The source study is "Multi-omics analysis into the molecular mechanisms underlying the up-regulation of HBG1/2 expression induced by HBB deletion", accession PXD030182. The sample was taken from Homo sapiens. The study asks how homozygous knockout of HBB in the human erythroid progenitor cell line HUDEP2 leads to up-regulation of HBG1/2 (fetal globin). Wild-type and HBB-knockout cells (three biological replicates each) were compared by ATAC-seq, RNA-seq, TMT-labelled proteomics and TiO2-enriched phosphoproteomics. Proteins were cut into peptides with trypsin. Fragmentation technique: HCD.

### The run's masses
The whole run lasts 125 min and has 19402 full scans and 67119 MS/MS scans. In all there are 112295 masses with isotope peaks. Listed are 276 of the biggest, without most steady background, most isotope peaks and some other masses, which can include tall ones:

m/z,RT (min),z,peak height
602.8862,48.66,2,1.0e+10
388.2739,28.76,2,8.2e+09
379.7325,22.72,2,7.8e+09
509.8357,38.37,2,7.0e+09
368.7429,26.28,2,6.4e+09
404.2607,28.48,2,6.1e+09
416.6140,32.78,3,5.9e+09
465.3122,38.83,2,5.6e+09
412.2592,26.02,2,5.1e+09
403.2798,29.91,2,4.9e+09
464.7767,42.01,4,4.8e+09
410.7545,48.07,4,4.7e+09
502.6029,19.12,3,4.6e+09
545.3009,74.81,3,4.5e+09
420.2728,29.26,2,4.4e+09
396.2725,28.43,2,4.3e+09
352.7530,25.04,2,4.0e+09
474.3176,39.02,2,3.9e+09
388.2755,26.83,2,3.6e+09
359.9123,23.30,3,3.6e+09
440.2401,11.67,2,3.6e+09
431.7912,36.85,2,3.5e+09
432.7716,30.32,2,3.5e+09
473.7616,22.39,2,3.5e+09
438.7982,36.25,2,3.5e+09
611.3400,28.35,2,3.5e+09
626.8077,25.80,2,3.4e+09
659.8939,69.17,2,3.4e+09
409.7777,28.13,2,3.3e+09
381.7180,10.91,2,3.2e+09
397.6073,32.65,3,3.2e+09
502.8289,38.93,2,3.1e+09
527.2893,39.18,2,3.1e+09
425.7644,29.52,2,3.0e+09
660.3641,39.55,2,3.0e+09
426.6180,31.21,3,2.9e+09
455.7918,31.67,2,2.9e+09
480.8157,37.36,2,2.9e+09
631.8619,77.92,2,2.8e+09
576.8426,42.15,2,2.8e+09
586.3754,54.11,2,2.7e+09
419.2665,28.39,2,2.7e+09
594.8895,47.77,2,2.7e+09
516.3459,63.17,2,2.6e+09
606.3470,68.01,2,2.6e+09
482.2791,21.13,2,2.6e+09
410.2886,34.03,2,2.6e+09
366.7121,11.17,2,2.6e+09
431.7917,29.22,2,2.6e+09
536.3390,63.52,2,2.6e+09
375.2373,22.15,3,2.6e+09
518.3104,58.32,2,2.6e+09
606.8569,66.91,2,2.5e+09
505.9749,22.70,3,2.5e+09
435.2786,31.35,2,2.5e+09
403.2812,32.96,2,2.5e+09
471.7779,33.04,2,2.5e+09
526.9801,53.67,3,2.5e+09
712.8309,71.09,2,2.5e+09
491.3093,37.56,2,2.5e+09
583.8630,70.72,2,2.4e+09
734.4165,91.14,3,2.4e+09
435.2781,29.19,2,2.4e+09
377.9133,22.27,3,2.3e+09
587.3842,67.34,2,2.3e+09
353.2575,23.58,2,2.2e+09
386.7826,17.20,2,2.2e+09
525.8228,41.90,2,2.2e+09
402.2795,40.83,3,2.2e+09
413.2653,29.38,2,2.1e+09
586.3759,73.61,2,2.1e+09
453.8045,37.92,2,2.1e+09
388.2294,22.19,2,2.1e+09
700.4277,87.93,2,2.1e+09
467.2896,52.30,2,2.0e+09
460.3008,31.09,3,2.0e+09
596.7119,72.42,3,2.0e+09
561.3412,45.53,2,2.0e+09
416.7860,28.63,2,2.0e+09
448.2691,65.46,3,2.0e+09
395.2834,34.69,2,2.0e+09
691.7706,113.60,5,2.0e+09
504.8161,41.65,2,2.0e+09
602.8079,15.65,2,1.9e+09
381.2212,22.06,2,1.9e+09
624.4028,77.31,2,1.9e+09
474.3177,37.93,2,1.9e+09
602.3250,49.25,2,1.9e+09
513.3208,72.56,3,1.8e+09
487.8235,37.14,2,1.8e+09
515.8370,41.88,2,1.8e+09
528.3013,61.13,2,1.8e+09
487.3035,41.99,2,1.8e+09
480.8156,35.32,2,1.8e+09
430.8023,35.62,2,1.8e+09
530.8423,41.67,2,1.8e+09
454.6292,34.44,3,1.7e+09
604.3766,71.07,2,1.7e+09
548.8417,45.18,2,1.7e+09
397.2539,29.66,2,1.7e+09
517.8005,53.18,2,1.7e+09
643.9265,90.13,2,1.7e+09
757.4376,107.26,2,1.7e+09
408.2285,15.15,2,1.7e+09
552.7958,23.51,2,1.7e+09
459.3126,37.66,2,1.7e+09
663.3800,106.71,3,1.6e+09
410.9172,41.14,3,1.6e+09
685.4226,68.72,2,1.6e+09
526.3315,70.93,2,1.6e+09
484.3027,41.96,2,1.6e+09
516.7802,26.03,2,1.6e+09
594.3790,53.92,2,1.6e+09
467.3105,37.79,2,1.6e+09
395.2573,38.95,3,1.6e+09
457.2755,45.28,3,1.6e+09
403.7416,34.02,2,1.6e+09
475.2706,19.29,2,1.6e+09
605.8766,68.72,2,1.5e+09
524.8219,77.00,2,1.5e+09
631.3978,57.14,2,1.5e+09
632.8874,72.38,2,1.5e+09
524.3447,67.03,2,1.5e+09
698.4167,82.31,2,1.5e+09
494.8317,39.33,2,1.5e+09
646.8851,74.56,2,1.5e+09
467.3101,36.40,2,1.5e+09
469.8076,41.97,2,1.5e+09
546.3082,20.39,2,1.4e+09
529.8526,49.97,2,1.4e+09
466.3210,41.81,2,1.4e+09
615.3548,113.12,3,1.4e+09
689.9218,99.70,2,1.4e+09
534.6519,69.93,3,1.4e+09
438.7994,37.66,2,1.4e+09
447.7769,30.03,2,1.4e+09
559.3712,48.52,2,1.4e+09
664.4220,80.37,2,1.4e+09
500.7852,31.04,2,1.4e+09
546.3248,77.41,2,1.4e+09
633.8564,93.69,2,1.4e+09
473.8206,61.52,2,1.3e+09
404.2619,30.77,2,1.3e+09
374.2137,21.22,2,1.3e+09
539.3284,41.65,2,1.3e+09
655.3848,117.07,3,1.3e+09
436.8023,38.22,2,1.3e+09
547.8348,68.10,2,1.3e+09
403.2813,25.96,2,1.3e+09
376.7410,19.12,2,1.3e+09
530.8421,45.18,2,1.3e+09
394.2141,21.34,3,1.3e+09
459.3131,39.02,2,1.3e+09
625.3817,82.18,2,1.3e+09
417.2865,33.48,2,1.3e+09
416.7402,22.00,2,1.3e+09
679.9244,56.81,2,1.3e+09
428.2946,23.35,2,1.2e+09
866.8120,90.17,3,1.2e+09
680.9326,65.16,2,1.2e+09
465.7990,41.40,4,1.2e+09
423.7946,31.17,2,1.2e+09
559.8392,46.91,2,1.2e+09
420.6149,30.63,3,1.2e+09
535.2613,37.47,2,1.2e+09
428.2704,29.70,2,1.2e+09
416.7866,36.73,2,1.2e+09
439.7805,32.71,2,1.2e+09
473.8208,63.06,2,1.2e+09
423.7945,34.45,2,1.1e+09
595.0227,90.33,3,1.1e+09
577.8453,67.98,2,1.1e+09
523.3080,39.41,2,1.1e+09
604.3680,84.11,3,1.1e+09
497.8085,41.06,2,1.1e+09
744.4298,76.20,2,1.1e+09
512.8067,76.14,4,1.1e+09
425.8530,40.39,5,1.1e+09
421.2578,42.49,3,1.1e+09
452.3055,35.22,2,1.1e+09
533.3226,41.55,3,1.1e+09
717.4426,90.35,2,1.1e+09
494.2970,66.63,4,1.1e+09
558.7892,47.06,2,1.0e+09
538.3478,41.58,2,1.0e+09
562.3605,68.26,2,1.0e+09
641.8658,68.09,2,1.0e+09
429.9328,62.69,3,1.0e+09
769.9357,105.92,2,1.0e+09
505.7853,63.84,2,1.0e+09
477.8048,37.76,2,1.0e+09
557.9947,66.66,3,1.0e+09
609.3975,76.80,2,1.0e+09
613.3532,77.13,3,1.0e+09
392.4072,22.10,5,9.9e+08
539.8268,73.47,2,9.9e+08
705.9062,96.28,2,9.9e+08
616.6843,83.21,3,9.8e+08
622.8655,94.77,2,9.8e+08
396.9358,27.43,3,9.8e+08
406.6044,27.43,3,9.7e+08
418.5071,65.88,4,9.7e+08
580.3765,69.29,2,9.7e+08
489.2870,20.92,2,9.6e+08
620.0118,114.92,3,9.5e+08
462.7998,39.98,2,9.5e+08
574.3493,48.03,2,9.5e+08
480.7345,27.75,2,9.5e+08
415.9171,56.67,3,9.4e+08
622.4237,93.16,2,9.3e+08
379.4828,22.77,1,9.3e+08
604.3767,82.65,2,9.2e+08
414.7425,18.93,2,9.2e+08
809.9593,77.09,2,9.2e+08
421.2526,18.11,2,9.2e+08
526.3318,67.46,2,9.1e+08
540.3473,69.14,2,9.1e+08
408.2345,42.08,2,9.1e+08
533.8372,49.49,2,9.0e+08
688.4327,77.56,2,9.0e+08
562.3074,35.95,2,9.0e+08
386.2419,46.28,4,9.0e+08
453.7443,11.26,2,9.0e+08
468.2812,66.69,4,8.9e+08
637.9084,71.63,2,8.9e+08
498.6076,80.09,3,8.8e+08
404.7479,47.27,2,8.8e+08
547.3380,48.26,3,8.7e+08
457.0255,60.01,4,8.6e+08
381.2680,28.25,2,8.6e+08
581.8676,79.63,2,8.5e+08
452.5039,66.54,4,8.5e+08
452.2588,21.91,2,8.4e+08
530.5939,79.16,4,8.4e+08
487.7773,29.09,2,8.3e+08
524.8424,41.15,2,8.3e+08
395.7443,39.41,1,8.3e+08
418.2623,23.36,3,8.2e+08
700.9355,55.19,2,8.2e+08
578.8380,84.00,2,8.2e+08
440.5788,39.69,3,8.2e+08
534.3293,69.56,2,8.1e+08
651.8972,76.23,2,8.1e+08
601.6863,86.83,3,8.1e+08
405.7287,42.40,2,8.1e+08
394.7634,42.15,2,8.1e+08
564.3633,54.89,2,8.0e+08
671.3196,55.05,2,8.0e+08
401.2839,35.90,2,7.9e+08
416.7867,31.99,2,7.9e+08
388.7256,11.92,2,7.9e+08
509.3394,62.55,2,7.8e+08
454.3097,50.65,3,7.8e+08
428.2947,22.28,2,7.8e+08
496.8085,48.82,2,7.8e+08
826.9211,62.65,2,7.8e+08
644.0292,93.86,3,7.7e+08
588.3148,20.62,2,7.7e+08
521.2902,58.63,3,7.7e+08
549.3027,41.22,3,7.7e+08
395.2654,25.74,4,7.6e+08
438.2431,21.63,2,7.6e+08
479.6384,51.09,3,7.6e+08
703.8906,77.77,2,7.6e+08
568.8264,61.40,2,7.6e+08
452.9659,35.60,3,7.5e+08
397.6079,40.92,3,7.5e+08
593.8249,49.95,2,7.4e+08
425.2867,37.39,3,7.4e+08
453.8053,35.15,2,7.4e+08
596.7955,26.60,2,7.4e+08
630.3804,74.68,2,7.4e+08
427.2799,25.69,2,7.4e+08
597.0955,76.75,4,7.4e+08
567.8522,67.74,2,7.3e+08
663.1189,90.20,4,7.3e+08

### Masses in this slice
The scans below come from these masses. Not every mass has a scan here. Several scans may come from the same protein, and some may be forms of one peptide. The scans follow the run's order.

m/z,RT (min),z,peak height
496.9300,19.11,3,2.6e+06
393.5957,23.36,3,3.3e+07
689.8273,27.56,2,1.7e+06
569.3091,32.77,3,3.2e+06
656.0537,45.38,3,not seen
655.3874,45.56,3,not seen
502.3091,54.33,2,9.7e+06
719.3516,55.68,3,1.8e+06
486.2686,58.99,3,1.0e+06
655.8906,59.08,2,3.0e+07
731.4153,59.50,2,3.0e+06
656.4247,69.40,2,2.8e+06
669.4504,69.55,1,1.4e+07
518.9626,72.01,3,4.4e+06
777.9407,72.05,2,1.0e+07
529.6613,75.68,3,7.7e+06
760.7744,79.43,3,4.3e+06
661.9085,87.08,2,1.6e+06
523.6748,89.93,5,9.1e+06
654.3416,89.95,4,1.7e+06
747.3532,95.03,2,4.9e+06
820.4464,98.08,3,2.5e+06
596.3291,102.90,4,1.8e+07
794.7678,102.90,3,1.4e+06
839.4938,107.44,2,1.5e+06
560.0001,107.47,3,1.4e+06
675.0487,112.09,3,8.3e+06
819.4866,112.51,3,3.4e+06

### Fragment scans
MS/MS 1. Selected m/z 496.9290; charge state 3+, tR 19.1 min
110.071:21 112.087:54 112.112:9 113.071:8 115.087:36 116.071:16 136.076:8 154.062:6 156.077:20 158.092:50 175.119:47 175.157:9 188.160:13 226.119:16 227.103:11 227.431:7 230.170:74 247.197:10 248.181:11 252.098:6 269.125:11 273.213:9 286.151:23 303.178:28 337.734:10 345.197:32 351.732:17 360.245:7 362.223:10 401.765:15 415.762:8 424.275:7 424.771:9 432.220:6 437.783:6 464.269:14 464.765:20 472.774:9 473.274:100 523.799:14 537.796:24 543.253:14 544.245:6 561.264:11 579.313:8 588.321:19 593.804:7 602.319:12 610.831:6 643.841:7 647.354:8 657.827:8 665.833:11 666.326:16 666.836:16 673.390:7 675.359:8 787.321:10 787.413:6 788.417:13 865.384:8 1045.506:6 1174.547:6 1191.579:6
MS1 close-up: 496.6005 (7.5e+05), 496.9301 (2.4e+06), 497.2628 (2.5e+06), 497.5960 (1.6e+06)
Fragment ions: y1 at 175.119 | y2 at 303.178 | y3 at 432.220 | y4 at 561.264 | y6 at 787.321 | b1 at 345.197 | b2^2 at 351.732 | b4^2 at 464.765 | b6^2 at 593.804 | b7^2 at 657.827 | y1-NH3 at 158.092 | y2-NH3 at 286.151 | y4-H2O at 543.253 | R-NH3 immonium at 112.087 | intact tag at 230.170
Peptide: [TMT6plex]-DK[TMT6plex]Q[Ammonia-loss]DEEQR, medium

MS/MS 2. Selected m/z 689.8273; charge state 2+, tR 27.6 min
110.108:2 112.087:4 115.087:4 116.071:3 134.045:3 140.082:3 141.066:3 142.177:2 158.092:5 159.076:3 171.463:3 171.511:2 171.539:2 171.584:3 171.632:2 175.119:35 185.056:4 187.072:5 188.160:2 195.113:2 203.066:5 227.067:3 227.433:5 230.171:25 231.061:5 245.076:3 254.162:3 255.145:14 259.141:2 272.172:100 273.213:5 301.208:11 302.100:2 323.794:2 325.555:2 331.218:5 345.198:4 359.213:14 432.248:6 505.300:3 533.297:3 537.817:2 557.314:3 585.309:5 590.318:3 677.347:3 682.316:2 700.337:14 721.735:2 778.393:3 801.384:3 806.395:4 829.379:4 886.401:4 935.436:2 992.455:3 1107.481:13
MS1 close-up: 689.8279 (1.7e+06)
Fragment ions: y1 at 175.119 | y2 at 272.172 | b1 at 301.208 | b2 at 432.248 | b3 at 533.297 | b4 at 590.318 | b5 at 677.347 | b6 at 806.395 | b7 at 935.436 | b8 at 992.455 | b9 at 1107.481 | y1-NH3 at 158.092 | y2-H2O at 254.162 | y2-NH3 at 255.145 | a1 at 273.213 | a3 at 505.300 | a6 at 778.393 | int(TG-H2O) at 141.066 | int(TG) at 159.076 | int(EG) at 187.072 | int(EGD) at 302.100 | R-NH3 immonium at 112.087 | intact tag at 230.171
Peptide: [TMT6plex]-AMTGSEEGDPR, high

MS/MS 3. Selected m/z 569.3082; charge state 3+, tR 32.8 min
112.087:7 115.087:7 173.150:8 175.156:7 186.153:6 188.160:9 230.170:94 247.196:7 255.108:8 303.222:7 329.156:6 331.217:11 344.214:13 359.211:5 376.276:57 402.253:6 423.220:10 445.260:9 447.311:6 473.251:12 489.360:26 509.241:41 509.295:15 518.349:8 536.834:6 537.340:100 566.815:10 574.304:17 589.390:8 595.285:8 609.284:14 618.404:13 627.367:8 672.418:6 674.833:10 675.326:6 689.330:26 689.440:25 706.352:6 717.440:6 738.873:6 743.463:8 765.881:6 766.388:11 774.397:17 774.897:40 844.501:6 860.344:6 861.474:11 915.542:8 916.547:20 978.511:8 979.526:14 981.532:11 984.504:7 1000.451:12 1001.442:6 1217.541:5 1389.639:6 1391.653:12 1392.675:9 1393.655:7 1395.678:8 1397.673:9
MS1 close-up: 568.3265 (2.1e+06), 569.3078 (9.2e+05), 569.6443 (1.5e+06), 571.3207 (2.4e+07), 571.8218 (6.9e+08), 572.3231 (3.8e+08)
Fragment ions: y1 at 376.276 | y2 at 489.360 | y3 at 618.404 | y4 at 689.440 | y7^2 at 509.295 | y8^2 at 566.815 | b1 at 344.214 | b2 at 445.260 | b3 at 574.304 | b4 at 689.330 | b5^2 at 423.220 | b7^2 at 509.241 | b9^2 at 609.284 | y4-NH3 at 672.418 | b7-NH3 at 1000.451 | int(DRG) at 329.156 | R-NH3 immonium at 112.087 | intact tag at 230.170
Peptide: [TMT6plex]-NTEDRGDAEIK[TMT6plex], high

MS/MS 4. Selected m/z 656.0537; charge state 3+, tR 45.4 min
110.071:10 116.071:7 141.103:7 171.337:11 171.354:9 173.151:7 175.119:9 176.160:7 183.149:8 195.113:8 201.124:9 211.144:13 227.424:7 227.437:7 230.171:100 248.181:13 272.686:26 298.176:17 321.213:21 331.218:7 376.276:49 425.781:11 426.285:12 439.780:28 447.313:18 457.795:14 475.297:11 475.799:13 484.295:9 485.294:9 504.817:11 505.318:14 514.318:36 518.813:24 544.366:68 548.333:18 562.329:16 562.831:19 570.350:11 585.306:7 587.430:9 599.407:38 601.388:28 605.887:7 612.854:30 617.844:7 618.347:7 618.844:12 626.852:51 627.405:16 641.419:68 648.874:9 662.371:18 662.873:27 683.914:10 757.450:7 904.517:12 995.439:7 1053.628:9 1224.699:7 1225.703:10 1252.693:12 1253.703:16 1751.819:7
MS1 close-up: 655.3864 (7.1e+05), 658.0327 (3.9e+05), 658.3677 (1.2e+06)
Fragment ions: y1 at 376.276 | y2 at 447.313 | y3 at 544.366 | y3^2 at 272.686 | y4 at 641.419 | y4^2 at 321.213 | b1 at 587.430 | b3^2 at 439.780 | b4^2 at 475.297 | b5^2 at 518.813 | b6^2 at 562.329 | b7 at 1252.693 | b7^2 at 626.852 | b8^2 at 662.371 | b7-H2O^2 at 617.844 | a7 at 1224.699 | intact tag at 230.171 | b4^2+i at 475.799 | b6^2+i at 562.831 | b7-H2O^2+i at 618.347 | b7-H2O^2+2i at 618.844 | b8^2+i at 662.873 | a7+i at 1225.703 | b7+i at 1253.703
Peptide: [TMT6plex]-K[TMT6plex]YQASSEAPPAK[TMT6plex] picked at isotope +2, high

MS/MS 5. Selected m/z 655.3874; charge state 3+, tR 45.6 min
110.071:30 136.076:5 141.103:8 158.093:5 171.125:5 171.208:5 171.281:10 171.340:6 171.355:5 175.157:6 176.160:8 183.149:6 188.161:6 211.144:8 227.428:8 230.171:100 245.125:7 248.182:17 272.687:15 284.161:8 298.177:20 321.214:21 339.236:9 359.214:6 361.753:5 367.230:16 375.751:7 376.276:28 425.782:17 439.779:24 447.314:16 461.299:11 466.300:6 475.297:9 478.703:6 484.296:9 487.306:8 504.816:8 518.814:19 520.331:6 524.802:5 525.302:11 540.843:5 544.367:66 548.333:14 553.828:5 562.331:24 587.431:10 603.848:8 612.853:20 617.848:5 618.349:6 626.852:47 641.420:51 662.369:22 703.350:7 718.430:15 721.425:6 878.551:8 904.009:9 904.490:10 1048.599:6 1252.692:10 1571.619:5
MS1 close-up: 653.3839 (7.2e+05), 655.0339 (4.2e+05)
Fragment ions: y1 at 376.276 | y2 at 447.314 | y3 at 544.367 | y3^2 at 272.687 | y4 at 641.420 | y4^2 at 321.214 | b1 at 587.431 | b2^2 at 375.751 | b3 at 878.551 | b3^2 at 439.779 | b4^2 at 475.297 | b5^2 at 518.814 | b6^2 at 562.331 | b7 at 1252.692 | b7^2 at 626.852 | b8^2 at 662.369 | b7-H2O^2 at 617.848 | Y immonium at 136.076 | intact tag at 230.171 | b7-H2O^2+i at 618.349
Peptide: [TMT6plex]-K[TMT6plex]YQASSEAPPAK[TMT6plex], high

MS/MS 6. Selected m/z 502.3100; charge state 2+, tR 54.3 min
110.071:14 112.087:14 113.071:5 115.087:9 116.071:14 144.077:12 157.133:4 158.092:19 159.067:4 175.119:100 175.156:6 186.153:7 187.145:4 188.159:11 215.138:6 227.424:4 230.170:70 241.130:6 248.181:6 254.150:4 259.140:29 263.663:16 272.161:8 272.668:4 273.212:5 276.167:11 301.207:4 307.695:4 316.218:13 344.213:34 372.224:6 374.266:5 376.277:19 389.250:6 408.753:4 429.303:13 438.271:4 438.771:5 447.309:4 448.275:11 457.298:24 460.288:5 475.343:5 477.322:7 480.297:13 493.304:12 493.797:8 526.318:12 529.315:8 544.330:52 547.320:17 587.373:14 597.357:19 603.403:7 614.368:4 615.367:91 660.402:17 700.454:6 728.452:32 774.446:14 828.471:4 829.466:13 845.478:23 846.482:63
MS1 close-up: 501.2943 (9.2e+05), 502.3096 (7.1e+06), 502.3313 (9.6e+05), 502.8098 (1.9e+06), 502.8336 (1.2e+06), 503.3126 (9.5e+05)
Fragment ions: y1 at 175.119 | y2 at 276.167 | y3 at 389.250 | y4 at 460.288 | y5 at 547.320 | y6 at 660.402 | b1 at 344.213 | b2 at 457.298 | b3 at 544.330 | b4 at 615.367 | b5 at 728.452 | y1-NH3 at 158.092 | y2-NH3 at 259.140 | y3-NH3 at 372.224 | y5-H2O at 529.315 | b3-H2O at 526.318 | b4-H2O at 597.357 | a1 at 316.218 | a2 at 429.303 | a4 at 587.373 | a5 at 700.454 | p-H2O^2 at 493.304 | p-NH3^2 at 493.797 | int(LT-CO) at 187.145 | int(LT) at 215.138 | int(LSA-H2O) at 254.150 | int(LSA) at 272.161 | R-NH3 immonium at 112.087 | intact tag at 230.170
Peptide: [TMT6plex]-NLSALTR, fairly high

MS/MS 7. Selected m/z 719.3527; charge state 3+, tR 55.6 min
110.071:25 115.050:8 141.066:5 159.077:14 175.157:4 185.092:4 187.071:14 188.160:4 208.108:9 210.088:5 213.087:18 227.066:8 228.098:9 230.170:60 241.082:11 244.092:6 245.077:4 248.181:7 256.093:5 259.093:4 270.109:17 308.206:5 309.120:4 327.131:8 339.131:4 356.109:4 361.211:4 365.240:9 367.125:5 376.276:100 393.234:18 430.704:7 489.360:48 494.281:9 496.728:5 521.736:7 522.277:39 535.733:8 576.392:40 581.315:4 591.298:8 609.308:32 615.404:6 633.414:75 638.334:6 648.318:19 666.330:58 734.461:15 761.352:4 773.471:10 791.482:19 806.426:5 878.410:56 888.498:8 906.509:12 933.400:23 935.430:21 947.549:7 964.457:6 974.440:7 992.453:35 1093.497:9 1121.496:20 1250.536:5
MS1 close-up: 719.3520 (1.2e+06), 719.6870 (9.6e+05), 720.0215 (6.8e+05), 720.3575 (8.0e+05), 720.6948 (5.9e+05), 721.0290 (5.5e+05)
Fragment ions: y1 at 376.276 | y2 at 489.360 | y3 at 576.392 | y4 at 633.414 | y5 at 734.461 | y6 at 791.482 | y7 at 906.509 | b1 at 393.234 | b2 at 522.277 | b3 at 609.308 | b4 at 666.330 | b6 at 878.410 | b7 at 935.430 | b8 at 992.453 | b9 at 1121.496 | b10 at 1250.536 | y4-H2O at 615.404 | y4-H2O^2 at 308.206 | y6-H2O at 773.471 | y7-H2O at 888.498 | b3-H2O at 591.298 | b4-H2O at 648.318 | b8-H2O at 974.440 | a1 at 365.240 | a2 at 494.281 | a3 at 581.315 | a4 at 638.334 | a8 at 964.457 | a9 at 1093.497 | int(GG) at 115.050 | int(GT-H2O) at 141.066 | int(GT) at 159.077 | int(PD-CO) at 185.092 | int(GE) at 187.071 | int(PD) at 213.087 | int(ED-H2O) at 227.066 | int(EE-H2O) at 241.082 | int(GGE) at 244.092 | int(ED) at 245.077 | int(EE) at 259.093 | int(GPD) at 270.109 | int(GPDG) at 327.131 | intact tag at 230.170
Peptide: [TMT6plex]-YESGPDGGEEDGTGSLK[TMT6plex], high

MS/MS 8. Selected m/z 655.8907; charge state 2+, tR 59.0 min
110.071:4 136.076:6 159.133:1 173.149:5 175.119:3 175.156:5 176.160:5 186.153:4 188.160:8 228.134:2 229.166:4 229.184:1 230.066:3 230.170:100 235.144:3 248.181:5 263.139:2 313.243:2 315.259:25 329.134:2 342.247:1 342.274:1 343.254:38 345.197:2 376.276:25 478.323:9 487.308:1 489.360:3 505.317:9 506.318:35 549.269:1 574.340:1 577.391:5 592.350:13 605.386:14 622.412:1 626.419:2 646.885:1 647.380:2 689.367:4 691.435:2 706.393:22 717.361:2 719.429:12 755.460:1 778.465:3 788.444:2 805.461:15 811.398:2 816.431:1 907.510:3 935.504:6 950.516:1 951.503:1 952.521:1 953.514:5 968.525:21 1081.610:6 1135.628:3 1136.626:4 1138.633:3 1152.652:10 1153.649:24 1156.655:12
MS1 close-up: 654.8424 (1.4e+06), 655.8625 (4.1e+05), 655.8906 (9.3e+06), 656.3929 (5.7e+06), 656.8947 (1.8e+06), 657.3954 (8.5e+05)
Fragment ions: y1 at 376.276 | y2 at 505.317 | y3 at 592.350 | y4 at 706.393 | y5 at 805.461 | y6 at 968.525 | b1 at 343.254 | b2 at 506.318 | b3 at 605.386 | b4 at 719.429 | b6 at 935.504 | y2-H2O at 487.308 | y3-H2O at 574.340 | y4-NH3 at 689.367 | y6-H2O at 950.516 | y6-NH3 at 951.503 | b5-H2O at 788.444 | a1 at 315.259 | a2 at 478.323 | a3 at 577.391 | a4 at 691.435 | a6 at 907.510 | p-H2O^2 at 646.885 | p-NH3^2 at 647.380 | int(YV-CO) at 235.144 | int(YV) at 263.139 | Y immonium at 136.076 | intact tag at 230.170
Peptide: [TMT6plex]-LYVNSEK[TMT6plex], high

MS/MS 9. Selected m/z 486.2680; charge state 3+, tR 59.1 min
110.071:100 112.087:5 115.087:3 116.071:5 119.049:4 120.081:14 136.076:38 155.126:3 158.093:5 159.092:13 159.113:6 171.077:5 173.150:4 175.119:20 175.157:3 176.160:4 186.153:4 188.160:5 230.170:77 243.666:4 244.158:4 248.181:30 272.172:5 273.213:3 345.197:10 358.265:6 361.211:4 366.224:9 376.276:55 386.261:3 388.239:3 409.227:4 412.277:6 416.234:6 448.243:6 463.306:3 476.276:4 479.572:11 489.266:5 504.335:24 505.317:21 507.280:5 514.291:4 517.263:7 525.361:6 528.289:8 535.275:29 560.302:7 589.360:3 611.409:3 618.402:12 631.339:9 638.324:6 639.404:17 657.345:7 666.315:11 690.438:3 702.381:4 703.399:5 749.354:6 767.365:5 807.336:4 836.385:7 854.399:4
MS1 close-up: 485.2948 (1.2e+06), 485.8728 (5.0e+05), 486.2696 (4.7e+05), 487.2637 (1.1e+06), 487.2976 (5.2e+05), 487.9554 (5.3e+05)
Fragment ions: y1 at 376.276 | y2 at 504.335 | y4 at 690.438 | b1 at 361.211 | b2 at 448.243 | b3 at 535.275 | b4 at 666.315 | b5 at 767.365 | b6 at 854.399 | y1-H2O at 358.265 | y2-NH3^2 at 244.158 | b3-H2O at 517.263 | b5-H2O at 749.354 | b6-H2O at 836.385 | a3 at 507.280 | a4 at 638.324 | intact tag at 230.170
Peptide: [TMT6plex]-MSSMTSVQK[TMT6plex], high

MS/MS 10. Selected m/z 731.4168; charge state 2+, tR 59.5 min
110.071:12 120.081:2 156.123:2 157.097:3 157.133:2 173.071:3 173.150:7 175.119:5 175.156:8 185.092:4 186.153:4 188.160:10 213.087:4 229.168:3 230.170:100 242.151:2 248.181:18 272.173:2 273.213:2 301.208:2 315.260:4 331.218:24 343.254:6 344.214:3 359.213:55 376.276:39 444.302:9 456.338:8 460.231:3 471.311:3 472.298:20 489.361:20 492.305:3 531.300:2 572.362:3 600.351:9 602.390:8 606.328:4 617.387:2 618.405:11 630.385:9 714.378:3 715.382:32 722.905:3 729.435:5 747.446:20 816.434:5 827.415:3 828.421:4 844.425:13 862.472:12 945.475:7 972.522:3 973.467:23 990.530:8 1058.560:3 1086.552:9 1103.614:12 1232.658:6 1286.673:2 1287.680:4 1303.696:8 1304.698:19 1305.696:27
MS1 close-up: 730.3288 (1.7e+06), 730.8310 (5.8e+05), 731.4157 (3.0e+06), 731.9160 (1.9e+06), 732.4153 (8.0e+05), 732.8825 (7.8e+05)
Fragment ions: y1 at 376.276 | y2 at 489.361 | y3 at 618.405 | y4 at 747.446 | y5 at 862.472 | y6 at 990.530 | y7 at 1103.614 | b1 at 359.213 | b2 at 472.298 | b3 at 600.351 | b4 at 715.382 | b5 at 844.425 | b6 at 973.467 | b7 at 1086.552 | y4-H2O at 729.435 | y6-H2O at 972.522 | a1 at 331.218 | a2 at 444.302 | a3 at 572.362 | a5 at 816.434 | a6 at 945.475 | a7 at 1058.560 | p-NH3^2 at 722.905 | int(IQ) at 242.151 | intact tag at 230.170
Peptide: [TMT6plex]-EIQDEELK[TMT6plex], high

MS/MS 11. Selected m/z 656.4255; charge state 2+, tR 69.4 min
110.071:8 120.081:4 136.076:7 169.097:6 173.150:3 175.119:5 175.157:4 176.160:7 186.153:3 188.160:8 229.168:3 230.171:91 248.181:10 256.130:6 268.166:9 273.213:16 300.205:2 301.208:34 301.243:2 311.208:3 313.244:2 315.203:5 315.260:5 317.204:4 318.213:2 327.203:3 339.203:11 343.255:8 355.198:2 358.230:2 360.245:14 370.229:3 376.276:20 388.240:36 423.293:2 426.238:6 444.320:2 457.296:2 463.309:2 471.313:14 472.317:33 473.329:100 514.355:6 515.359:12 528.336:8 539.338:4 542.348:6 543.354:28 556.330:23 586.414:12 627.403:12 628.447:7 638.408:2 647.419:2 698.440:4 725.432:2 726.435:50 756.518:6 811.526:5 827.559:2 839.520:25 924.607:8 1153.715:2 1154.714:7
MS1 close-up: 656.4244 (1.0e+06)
Fragment ions: y1 at 376.276 | y2 at 473.329 | y3 at 586.414 | y5 at 756.518 | y6 at 827.559 | y7 at 924.607 | b1 at 301.208 | b2 at 388.240 | b4 at 556.330 | b6 at 726.435 | b7 at 839.520 | b2-H2O at 370.229 | a1 at 273.213 | a2 at 360.245 | a3 at 457.296 | a4 at 528.336 | a6 at 698.440 | a7 at 811.526 | p-H2O^2 at 647.419 | int(PA) at 169.097 | int(SPA) at 256.130 | int(PAV) at 268.166 | int(PAVA) at 339.203 | int(SPAV) at 355.198 | intact tag at 230.171
Peptide: [TMT6plex]-ASPAVALPK[TMT6plex], high

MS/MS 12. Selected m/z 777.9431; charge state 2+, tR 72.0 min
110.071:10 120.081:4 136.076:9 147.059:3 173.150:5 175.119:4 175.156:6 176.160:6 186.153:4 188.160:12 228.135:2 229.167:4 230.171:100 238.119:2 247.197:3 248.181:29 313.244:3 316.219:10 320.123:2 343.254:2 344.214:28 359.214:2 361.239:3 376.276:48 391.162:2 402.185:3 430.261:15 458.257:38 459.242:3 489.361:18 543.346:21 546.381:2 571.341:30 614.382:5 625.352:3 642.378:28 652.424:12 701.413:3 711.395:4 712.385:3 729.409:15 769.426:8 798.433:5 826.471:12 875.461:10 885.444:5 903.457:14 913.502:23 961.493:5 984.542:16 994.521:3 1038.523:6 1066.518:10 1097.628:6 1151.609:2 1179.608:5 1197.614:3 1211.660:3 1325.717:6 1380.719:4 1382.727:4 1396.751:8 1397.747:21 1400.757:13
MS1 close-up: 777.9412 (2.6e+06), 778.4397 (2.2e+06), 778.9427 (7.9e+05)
Fragment ions: y1 at 376.276 | y2 at 489.361 | y3 at 652.424 | y4 at 826.471 | y5 at 913.502 | y6 at 984.542 | y7 at 1097.628 | y8 at 1211.660 | b1 at 344.214 | b2 at 458.257 | b3 at 571.341 | b4 at 642.378 | b5 at 729.409 | b6 at 903.457 | b7 at 1066.518 | b8 at 1179.608 | b4-NH3 at 625.352 | b5-H2O at 711.395 | b5-NH3 at 712.385 | b6-H2O at 885.444 | a1 at 316.219 | a2 at 430.261 | a3 at 543.346 | a4 at 614.382 | a5 at 701.413 | a6 at 875.461 | a7 at 1038.523 | a8 at 1151.609 | p-NH3^2 at 769.426 | int(NL) at 228.135 | Y immonium at 136.076 | intact tag at 230.171
Peptide: [+229.1629]-NNLASC[+71.0371]YLK[+229.1629], fairly high

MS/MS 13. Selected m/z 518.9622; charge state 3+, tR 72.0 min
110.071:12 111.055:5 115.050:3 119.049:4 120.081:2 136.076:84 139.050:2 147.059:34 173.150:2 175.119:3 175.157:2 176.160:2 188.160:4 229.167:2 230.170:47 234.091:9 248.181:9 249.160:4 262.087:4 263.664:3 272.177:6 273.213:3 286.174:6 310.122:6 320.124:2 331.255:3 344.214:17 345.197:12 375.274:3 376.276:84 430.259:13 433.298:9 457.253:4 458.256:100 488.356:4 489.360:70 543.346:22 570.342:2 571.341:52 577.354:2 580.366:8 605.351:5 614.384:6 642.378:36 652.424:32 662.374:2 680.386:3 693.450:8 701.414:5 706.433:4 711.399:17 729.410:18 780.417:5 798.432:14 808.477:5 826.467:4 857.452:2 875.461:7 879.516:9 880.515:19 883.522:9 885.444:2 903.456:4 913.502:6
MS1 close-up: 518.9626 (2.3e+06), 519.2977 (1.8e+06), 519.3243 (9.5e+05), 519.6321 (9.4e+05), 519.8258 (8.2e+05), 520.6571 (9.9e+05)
The same neutral mass as scan 12, at another charge and at about the same time. Recurring here: scan 12's b4, b5, b6, y1, y2, y3, y4 and y5.
Fragment ions: y1 at 376.276 | y2 at 489.360 | y3 at 652.424 | y4 at 826.467 | y5 at 913.502 | y5^2 at 457.253 | b1 at 344.214 | b2 at 458.256 | b3 at 571.341 | b4 at 642.378 | b5 at 729.410 | b6 at 903.456 | b5-H2O at 711.399 | b6-H2O at 885.444 | a2 at 430.259 | a3 at 543.346 | a4 at 614.384 | a5 at 701.414 | a6 at 875.461 | int(SC[+71.0371]-CO) at 234.091 | int(SC[+71.0371]) at 262.087 | Y immonium at 136.076 | intact tag at 230.170
Peptide: [+229.1629]-NNLASC[+71.0371]YLK[+229.1629], fairly high

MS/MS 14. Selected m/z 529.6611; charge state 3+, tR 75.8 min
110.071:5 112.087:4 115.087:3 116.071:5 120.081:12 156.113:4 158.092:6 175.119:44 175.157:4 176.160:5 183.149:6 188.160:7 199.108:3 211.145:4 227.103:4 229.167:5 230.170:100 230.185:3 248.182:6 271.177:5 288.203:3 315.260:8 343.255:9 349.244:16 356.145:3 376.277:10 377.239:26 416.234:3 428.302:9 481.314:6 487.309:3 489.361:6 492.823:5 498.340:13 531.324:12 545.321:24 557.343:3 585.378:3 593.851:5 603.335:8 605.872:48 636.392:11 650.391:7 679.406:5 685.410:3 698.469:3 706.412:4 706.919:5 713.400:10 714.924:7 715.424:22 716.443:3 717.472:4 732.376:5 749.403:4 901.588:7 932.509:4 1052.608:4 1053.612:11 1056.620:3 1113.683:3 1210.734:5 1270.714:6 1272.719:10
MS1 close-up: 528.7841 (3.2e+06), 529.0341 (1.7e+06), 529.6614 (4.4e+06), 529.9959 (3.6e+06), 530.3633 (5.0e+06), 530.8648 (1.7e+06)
Fragment ions: y1 at 175.119 | y2 at 288.203 | y4 at 498.340 | y5^2 at 428.302 | y6^2 at 492.823 | y7 at 1113.683 | y7^2 at 557.343 | y8 at 1210.734 | y8^2 at 605.872 | b1 at 377.239 | b3 at 603.335 | b4 at 732.376 | b5^2 at 545.321 | b6^2 at 593.851 | b7^2 at 650.391 | y1-NH3 at 158.092 | y2-NH3 at 271.177 | y4-NH3 at 481.314 | a1 at 349.244 | int(PL-CO) at 183.149 | int(PE-CO) at 199.108 | int(PL) at 211.145 | int(PE) at 227.103 | int(PEE) at 356.145 | int(EK[TMT6plex]) at 487.309 | int(PEEK[TMT6plex]) at 713.400 | R-NH3 immonium at 112.087 | F immonium at 120.081 | intact tag at 230.170
Peptide: [TMT6plex]-FPEEK[TMT6plex]PLLR, high

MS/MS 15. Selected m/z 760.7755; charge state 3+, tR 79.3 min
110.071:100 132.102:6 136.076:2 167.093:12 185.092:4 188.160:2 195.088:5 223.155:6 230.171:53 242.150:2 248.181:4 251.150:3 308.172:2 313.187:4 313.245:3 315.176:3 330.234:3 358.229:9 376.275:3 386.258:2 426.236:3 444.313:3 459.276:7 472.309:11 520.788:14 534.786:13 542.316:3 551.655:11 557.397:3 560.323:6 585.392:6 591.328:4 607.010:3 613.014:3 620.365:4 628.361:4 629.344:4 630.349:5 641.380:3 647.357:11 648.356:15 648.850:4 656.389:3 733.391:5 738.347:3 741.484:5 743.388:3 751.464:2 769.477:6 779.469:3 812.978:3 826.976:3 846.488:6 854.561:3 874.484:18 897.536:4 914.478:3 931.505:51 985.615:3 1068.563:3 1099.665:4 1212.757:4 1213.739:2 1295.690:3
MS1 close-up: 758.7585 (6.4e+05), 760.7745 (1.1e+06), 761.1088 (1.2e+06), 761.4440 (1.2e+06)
Fragment ions: y1 at 132.102 | y6 at 628.361 | y7 at 985.615 | y8 at 1099.665 | y9 at 1212.757 | b1 at 358.229 | b2 at 459.276 | b3 at 560.323 | b4 at 647.357 | b6 at 874.484 | b7 at 931.505 | b8 at 1068.563 | b8^2 at 534.786 | b9^2 at 591.328 | b10 at 1295.690 | b10^2 at 648.356 | b11^2 at 826.976 | y3-H2O at 313.187 | y12-H2O^2 at 751.464 | b3-H2O at 542.316 | b4-H2O at 629.344 | b5-H2O at 743.388 | b7-NH3 at 914.478 | a1 at 330.234 | a6 at 846.488 | int(GH-CO) at 167.093 | int(PS) at 185.092 | int(GH) at 195.088 | int(HL-CO) at 223.155 | int(IQ) at 242.150 | int(HL) at 251.150 | int(LGH) at 308.172 | int(PSIQ) at 426.236 | int(NK[TMT6plex]-CO) at 444.313 | int(NK[TMT6plex]) at 472.309 | int(LNK[TMT6plex]) at 585.392 | int(NK[TMT6plex]PS) at 656.389 | H immonium at 110.071 | intact tag at 230.171
Peptide: [TMT6plex]-QTTSNLGHLNK[TMT6plex]PSIQAL, high

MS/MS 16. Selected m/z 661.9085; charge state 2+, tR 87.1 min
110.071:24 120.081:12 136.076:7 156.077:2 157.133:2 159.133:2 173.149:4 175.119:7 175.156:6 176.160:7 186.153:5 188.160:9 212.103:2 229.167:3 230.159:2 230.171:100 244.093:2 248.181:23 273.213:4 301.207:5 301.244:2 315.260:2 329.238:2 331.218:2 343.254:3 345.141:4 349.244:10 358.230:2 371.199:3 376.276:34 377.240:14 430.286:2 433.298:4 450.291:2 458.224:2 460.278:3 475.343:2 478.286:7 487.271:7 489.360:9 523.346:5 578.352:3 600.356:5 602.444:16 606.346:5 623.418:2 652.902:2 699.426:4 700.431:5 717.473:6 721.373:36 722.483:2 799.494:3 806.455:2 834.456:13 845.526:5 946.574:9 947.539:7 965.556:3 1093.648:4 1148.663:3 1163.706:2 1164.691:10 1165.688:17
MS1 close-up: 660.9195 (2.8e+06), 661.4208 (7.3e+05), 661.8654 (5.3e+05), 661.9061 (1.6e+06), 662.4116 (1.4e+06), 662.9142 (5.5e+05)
Fragment ions: y1 at 376.276 | y2 at 489.360 | y3 at 602.444 | y4 at 717.473 | y5 at 845.526 | y6 at 946.574 | b1 at 377.240 | b2 at 478.286 | b3 at 606.346 | b4 at 721.373 | b5 at 834.456 | b6 at 947.539 | b2-H2O at 460.278 | a1 at 349.244 | a2 at 450.291 | a3 at 578.352 | p-H2O^2 at 652.902 | int(TQD) at 345.141 | int(TQDL) at 458.224 | F immonium at 120.081 | intact tag at 230.171
Peptide: [TMT6plex]-FTQDLLK[TMT6plex], high

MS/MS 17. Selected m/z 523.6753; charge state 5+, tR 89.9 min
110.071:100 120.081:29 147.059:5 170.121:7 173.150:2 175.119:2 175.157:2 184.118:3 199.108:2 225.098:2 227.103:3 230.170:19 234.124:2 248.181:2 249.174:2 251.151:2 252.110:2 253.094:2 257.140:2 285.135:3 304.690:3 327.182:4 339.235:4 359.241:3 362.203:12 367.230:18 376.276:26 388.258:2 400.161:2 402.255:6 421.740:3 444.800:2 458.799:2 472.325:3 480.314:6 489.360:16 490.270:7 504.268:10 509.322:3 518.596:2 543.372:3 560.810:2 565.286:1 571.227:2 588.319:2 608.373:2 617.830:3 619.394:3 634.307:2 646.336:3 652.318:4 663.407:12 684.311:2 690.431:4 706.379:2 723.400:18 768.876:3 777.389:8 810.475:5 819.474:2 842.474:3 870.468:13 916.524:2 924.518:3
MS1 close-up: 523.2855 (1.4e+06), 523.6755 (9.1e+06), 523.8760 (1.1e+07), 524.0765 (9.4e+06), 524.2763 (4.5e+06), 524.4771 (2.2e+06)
Fragment ions: y1 at 376.276 | y2 at 489.360 | y3 at 663.407 | y4 at 810.475 | y5 at 924.518 | b1 at 367.230 | b1^2 at 184.118 | b2 at 480.314 | b3 at 608.373 | b3^2 at 304.690 | b4 at 723.400 | b4^2 at 362.203 | b5 at 870.468 | b6^2 at 504.268 | b7^2 at 560.810 | b8^2 at 617.830 | b9^2 at 646.336 | b11^2 at 777.389 | b11^3 at 518.596 | b4-NH3 at 706.379 | b11-NH3^2 at 768.876 | a1 at 339.235 | a5 at 842.474 | int(DH-CO) at 225.098 | int(HL) at 251.151 | int(HN) at 252.110 | int(DH) at 253.094 | int(FH-CO) at 257.140 | int(FH) at 285.135 | int(DFH) at 400.161 | H immonium at 110.071 | F immonium at 120.081 | intact tag at 230.170
Peptide: [+229.1629]-HLQDFHLNGFDHNFC[+71.0371]LK[+229.1629], fairly high

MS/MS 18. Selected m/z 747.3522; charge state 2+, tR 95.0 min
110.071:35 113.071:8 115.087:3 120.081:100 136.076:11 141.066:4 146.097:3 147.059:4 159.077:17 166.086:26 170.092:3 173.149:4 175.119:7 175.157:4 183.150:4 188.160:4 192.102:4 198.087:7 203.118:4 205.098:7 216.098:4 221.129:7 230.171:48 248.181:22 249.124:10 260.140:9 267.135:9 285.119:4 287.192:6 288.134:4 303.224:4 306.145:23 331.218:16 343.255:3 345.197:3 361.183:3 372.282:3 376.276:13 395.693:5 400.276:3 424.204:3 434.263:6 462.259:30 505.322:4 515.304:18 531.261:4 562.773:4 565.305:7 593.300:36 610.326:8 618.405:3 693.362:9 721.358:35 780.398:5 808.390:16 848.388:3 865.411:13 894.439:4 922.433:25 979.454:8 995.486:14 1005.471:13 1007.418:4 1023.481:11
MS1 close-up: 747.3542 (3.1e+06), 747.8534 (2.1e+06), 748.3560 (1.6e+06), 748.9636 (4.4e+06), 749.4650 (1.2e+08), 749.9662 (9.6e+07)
Fragment ions: nothing assigned
Peptide: no peptide assigned

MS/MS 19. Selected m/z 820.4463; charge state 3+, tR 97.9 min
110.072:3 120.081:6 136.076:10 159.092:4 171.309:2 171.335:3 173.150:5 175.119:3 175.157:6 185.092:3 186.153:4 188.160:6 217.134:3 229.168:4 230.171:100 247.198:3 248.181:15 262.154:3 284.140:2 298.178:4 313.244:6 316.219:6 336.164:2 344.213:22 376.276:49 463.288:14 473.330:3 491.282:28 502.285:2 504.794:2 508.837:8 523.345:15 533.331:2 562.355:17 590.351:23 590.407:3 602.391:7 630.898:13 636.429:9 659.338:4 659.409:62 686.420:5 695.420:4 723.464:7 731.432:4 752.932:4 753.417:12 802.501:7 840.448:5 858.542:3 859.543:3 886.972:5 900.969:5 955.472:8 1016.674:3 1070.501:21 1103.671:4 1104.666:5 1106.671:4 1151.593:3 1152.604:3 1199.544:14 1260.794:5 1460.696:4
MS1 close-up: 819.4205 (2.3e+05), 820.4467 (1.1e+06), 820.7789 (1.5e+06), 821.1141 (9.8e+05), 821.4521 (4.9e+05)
Fragment ions: y1 at 376.276 | y2 at 562.355 | y3 at 659.409 | y4 at 1016.674 | y4^2 at 508.837 | y6 at 1260.794 | y6^2 at 630.898 | y7^2 at 695.420 | y8^2 at 752.932 | b1 at 344.213 | b2 at 491.282 | b3 at 590.351 | b4 at 753.417 | b5 at 840.448 | b6 at 955.472 | b7 at 1070.501 | b8 at 1199.544 | b11^2 at 900.969 | y7-H2O^2 at 686.420 | a1 at 316.219 | a2 at 463.288 | int(PW) at 284.140 | int(PFK[TMT6plex]) at 602.391 | int(EPFK[TMT6plex]) at 731.432 | F immonium at 120.081 | Y immonium at 136.076 | W immonium at 159.092 | intact tag at 230.171
Peptide: [TMT6plex]-NFVYSDDEPFK[TMT6plex]PWK[TMT6plex], high

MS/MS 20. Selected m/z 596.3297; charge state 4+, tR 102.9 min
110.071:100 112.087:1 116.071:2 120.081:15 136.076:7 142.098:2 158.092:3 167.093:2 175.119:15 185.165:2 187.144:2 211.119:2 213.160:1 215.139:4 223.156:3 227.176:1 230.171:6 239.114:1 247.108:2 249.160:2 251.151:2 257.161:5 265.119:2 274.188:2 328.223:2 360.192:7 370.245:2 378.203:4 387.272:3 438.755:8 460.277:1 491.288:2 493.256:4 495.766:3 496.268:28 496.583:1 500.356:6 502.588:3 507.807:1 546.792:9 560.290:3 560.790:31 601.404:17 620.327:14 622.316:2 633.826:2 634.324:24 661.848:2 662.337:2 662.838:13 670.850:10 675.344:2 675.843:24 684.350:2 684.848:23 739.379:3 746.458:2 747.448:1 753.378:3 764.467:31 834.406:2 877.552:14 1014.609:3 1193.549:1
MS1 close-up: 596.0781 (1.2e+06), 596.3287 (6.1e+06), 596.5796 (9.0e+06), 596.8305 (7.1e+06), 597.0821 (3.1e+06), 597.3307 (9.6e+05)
Fragment ions: y1 at 175.119 | y2 at 274.188 | y3 at 387.272 | y4 at 500.356 | y5 at 601.404 | y6 at 764.467 | y7 at 877.552 | y8 at 1014.609 | y8^2 at 507.807 | b3^2 at 438.755 | b4^2 at 496.268 | b5^2 at 560.790 | b6^2 at 634.324 | b7^2 at 684.848 | b8^2 at 753.378 | b8^3 at 502.588 | y1-NH3 at 158.092 | y2-NH3 at 257.161 | y3-NH3 at 370.245 | y6-H2O at 746.458 | y6-NH3 at 747.448 | b7-H2O^2 at 675.843 | int(IV-CO) at 185.165 | int(TL-CO) at 187.144 | int(TH-CO) at 211.119 | int(IV) at 213.160 | int(TL) at 215.139 | int(HL-CO) at 223.156 | int(LI) at 227.176 | int(TH) at 239.114 | int(YT-H2O) at 247.108 | int(HL) at 251.151 | int(YT) at 265.119 | int(TLI) at 328.223 | int(LYT-H2O) at 360.192 | int(LYT) at 378.203 | int(LYTL) at 491.288 | H immonium at 110.071 | R-NH3 immonium at 112.087 | F immonium at 120.081 | Y immonium at 136.076 | intact tag at 230.171
Peptide: [+229.1629]-C[+71.0371]K[+229.1629]DDEFTHLYTLIVR, fairly high

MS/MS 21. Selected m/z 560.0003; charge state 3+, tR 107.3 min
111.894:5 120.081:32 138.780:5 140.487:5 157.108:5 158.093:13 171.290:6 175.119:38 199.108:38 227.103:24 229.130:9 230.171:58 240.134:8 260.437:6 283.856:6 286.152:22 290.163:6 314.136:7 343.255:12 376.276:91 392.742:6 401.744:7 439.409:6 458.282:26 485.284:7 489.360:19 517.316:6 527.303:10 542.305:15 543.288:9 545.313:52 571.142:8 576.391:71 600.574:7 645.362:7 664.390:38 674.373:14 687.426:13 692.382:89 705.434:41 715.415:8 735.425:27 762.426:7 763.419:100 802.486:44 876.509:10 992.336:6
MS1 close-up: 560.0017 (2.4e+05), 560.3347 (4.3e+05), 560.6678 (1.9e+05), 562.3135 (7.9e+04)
Fragment ions: y1 at 376.276 | y2 at 489.360 | y3 at 576.391 | y4 at 705.434 | y5 at 802.486 | y5^2 at 401.744 | b1 at 343.255 | b2 at 458.282 | b3 at 545.313 | b4 at 692.382 | b5 at 763.419 | b6 at 876.509 | y4-H2O at 687.426 | y5-H2O^2 at 392.742 | b3-H2O at 527.303 | b4-H2O at 674.373 | a3 at 517.316 | a4 at 664.390 | a5 at 735.425 | int(PE-CO) at 199.108 | int(PE) at 227.103 | int(PES) at 314.136 | F immonium at 120.081 | intact tag at 230.171
Peptide: [TMT6plex]-LDSFAIPESLK[TMT6plex], high

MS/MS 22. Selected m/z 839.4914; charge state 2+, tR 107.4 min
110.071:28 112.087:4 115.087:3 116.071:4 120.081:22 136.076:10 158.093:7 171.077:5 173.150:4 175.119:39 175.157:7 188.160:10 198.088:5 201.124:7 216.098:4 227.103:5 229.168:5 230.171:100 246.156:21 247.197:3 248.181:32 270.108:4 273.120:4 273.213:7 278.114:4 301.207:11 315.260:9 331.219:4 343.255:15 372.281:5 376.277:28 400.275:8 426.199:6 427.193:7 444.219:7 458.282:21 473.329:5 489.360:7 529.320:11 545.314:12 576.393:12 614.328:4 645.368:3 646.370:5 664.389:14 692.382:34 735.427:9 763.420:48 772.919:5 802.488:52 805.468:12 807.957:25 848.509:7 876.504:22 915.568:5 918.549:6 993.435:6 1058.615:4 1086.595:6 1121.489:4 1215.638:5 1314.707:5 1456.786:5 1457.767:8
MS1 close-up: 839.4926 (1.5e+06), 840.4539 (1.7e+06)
The same neutral mass as scan 21, in a different charge state and at about the same time. The peaks in common include that scan's b3, b4, b5, b6, y1, y2, y3 and y5.
Fragment ions: y1 at 376.277 | y2 at 489.360 | y3 at 576.393 | y5 at 802.488 | y6 at 915.568 | b1 at 343.255 | b2 at 458.282 | b3 at 545.314 | b4 at 692.382 | b5 at 763.420 | b6 at 876.504 | a1 at 315.260 | a4 at 664.389 | a5 at 735.427 | a6 at 848.509 | F immonium at 120.081 | intact tag at 230.171
Peptide: [TMT6plex]-LDSFAIPESLK[TMT6plex], fairly high

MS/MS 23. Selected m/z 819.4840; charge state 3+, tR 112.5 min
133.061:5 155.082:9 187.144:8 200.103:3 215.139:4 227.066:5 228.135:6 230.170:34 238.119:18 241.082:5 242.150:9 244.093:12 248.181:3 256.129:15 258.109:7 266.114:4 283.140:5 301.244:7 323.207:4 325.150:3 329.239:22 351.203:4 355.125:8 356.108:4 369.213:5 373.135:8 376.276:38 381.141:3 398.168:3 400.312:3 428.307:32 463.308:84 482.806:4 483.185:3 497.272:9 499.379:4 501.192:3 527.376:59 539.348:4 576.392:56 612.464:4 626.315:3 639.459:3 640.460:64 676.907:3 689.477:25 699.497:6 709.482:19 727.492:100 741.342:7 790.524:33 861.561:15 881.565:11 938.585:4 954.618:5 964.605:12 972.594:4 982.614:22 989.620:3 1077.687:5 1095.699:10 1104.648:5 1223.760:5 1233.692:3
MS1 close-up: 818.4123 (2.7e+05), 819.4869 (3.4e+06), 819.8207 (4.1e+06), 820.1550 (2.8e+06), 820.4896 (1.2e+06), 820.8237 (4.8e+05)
Fragment ions: y1 at 376.276 | y2 at 463.308 | y3 at 576.392 | y4 at 689.477 | y5 at 790.524 | y6 at 861.561 | y7 at 989.620 | y8 at 1104.648 | y9 at 1233.692 | b1 at 329.239 | b2 at 428.307 | b3 at 527.376 | b4 at 640.460 | b5 at 727.492 | b7 at 881.565 | b8 at 982.614 | b9 at 1095.699 | b10 at 1223.760 | y7-NH3 at 972.594 | b5-H2O at 709.482 | b8-H2O at 964.605 | b9-H2O at 1077.687 | a1 at 301.244 | a2 at 400.312 | a3 at 499.379 | a4 at 612.464 | a5 at 699.497 | a8 at 954.618 | int(PG) at 155.082 | int(TL-CO) at 187.144 | int(QA) at 200.103 | int(TL) at 215.139 | int(PGT-H2O) at 238.119 | int(LQ) at 242.150 | int(DQ) at 244.093 | int(PGT) at 256.129 | int(QE) at 258.109 | int(QED-H2O) at 355.125 | int(PGTL) at 369.213 | int(QED) at 373.135 | int(PGTLQ) at 497.272 | int(QEDQ) at 501.192 | int(PGTLQE) at 626.315 | intact tag at 230.170
Peptide: [TMT6plex]-VVVLSPGTLQEDQATLLSK[TMT6plex], high

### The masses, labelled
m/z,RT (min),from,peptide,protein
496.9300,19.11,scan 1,[TMT6plex]-DK[TMT6plex]Q[Ammonia-loss]DEEQR (uncertain),"CALR, if the peptide is right"
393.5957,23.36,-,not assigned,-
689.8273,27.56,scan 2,[TMT6plex]-AMTGSEEGDPR,GAPVD1
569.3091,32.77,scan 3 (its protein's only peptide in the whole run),[TMT6plex]-NTEDRGDAEIK[TMT6plex],TRAF3IP1 (rests on one peptide)
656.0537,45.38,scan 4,[TMT6plex]-K[TMT6plex]YQASSEAPPAK[TMT6plex] picked at isotope +2,DDX31
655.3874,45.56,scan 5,[TMT6plex]-K[TMT6plex]YQASSEAPPAK[TMT6plex],DDX31
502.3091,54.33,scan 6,[TMT6plex]-NLSALTR,DDX31
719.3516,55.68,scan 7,[TMT6plex]-YESGPDGGEEDGTGSLK[TMT6plex],KLC1
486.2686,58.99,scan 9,[TMT6plex]-MSSMTSVQK[TMT6plex],DDX31
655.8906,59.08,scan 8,[TMT6plex]-LYVNSEK[TMT6plex],GAPVD1
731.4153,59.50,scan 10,[TMT6plex]-EIQDEELK[TMT6plex],AP5Z1
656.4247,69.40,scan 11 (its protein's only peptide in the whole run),[TMT6plex]-ASPAVALPK[TMT6plex],SGO1 (rests on one peptide)
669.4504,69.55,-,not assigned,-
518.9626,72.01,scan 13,[+229.1629]-NNLASC[+71.0371]YLK[+229.1629],KLC1 (or a close relative)
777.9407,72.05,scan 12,[+229.1629]-NNLASC[+71.0371]YLK[+229.1629],KLC1 (or a close relative)
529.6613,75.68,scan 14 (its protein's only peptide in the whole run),[TMT6plex]-FPEEK[TMT6plex]PLLR,NDRG4 (or a close relative) (rests on one peptide)
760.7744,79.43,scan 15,[TMT6plex]-QTTSNLGHLNK[TMT6plex]PSIQAL,PSMD14
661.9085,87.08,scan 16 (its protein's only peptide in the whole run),[TMT6plex]-FTQDLLK[TMT6plex],MARF1 (rests on one peptide)
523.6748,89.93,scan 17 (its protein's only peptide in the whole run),[+229.1629]-HLQDFHLNGFDHNFC[+71.0371]LK[+229.1629],GALM (rests on one peptide)
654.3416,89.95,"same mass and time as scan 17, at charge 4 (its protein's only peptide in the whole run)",[+229.1629]-HLQDFHLNGFDHNFC[+71.0371]LK[+229.1629],GALM (rests on one peptide)
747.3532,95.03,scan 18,not assigned,-
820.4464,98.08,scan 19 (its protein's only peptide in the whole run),[TMT6plex]-NFVYSDDEPFK[TMT6plex]PWK[TMT6plex],APOBEC3D (rests on one peptide)
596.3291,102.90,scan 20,[+229.1629]-C[+71.0371]K[+229.1629]DDEFTHLYTLIVR,CALR
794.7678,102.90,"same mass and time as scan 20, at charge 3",[+229.1629]-C[+71.0371]K[+229.1629]DDEFTHLYTLIVR,CALR
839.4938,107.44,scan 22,[TMT6plex]-LDSFAIPESLK[TMT6plex],DDX31
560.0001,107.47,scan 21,[TMT6plex]-LDSFAIPESLK[TMT6plex],DDX31
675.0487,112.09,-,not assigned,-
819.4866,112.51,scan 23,[TMT6plex]-VVVLSPGTLQEDQATLLSK[TMT6plex],AP5Z1

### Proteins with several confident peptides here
- Scans 2 and 8: 2 peptides of GTPase-activating protein and VPS9 domain-containing protein 1 (GAPVD1, Q14C86). These scans cover residues 18-24 and 352-362 of its 1478 residues.
- Scans 4, 5, 6, 9, 21 and 22: 4 peptides of ATP-dependent DNA helicase DDX31 (DDX31, Q9H8H2). These scans cover residues 138-149, 251-259, 472-482 and 755-761 of its 851 residues.
- Scans 7, 12 and 13: 2 peptides of Isoform N of Kinesin light chain 1 (KLC1, Q07866-6). These scans cover residues 385-393 and 532-548 of its 628 residues. 1 of the peptides could also come from a close relative.
- Scans 10 and 23: 2 peptides of AP-5 complex subunit zeta-1 (AP5Z1, O43299). These scans cover residues 15-22 and 160-178 of its 807 residues.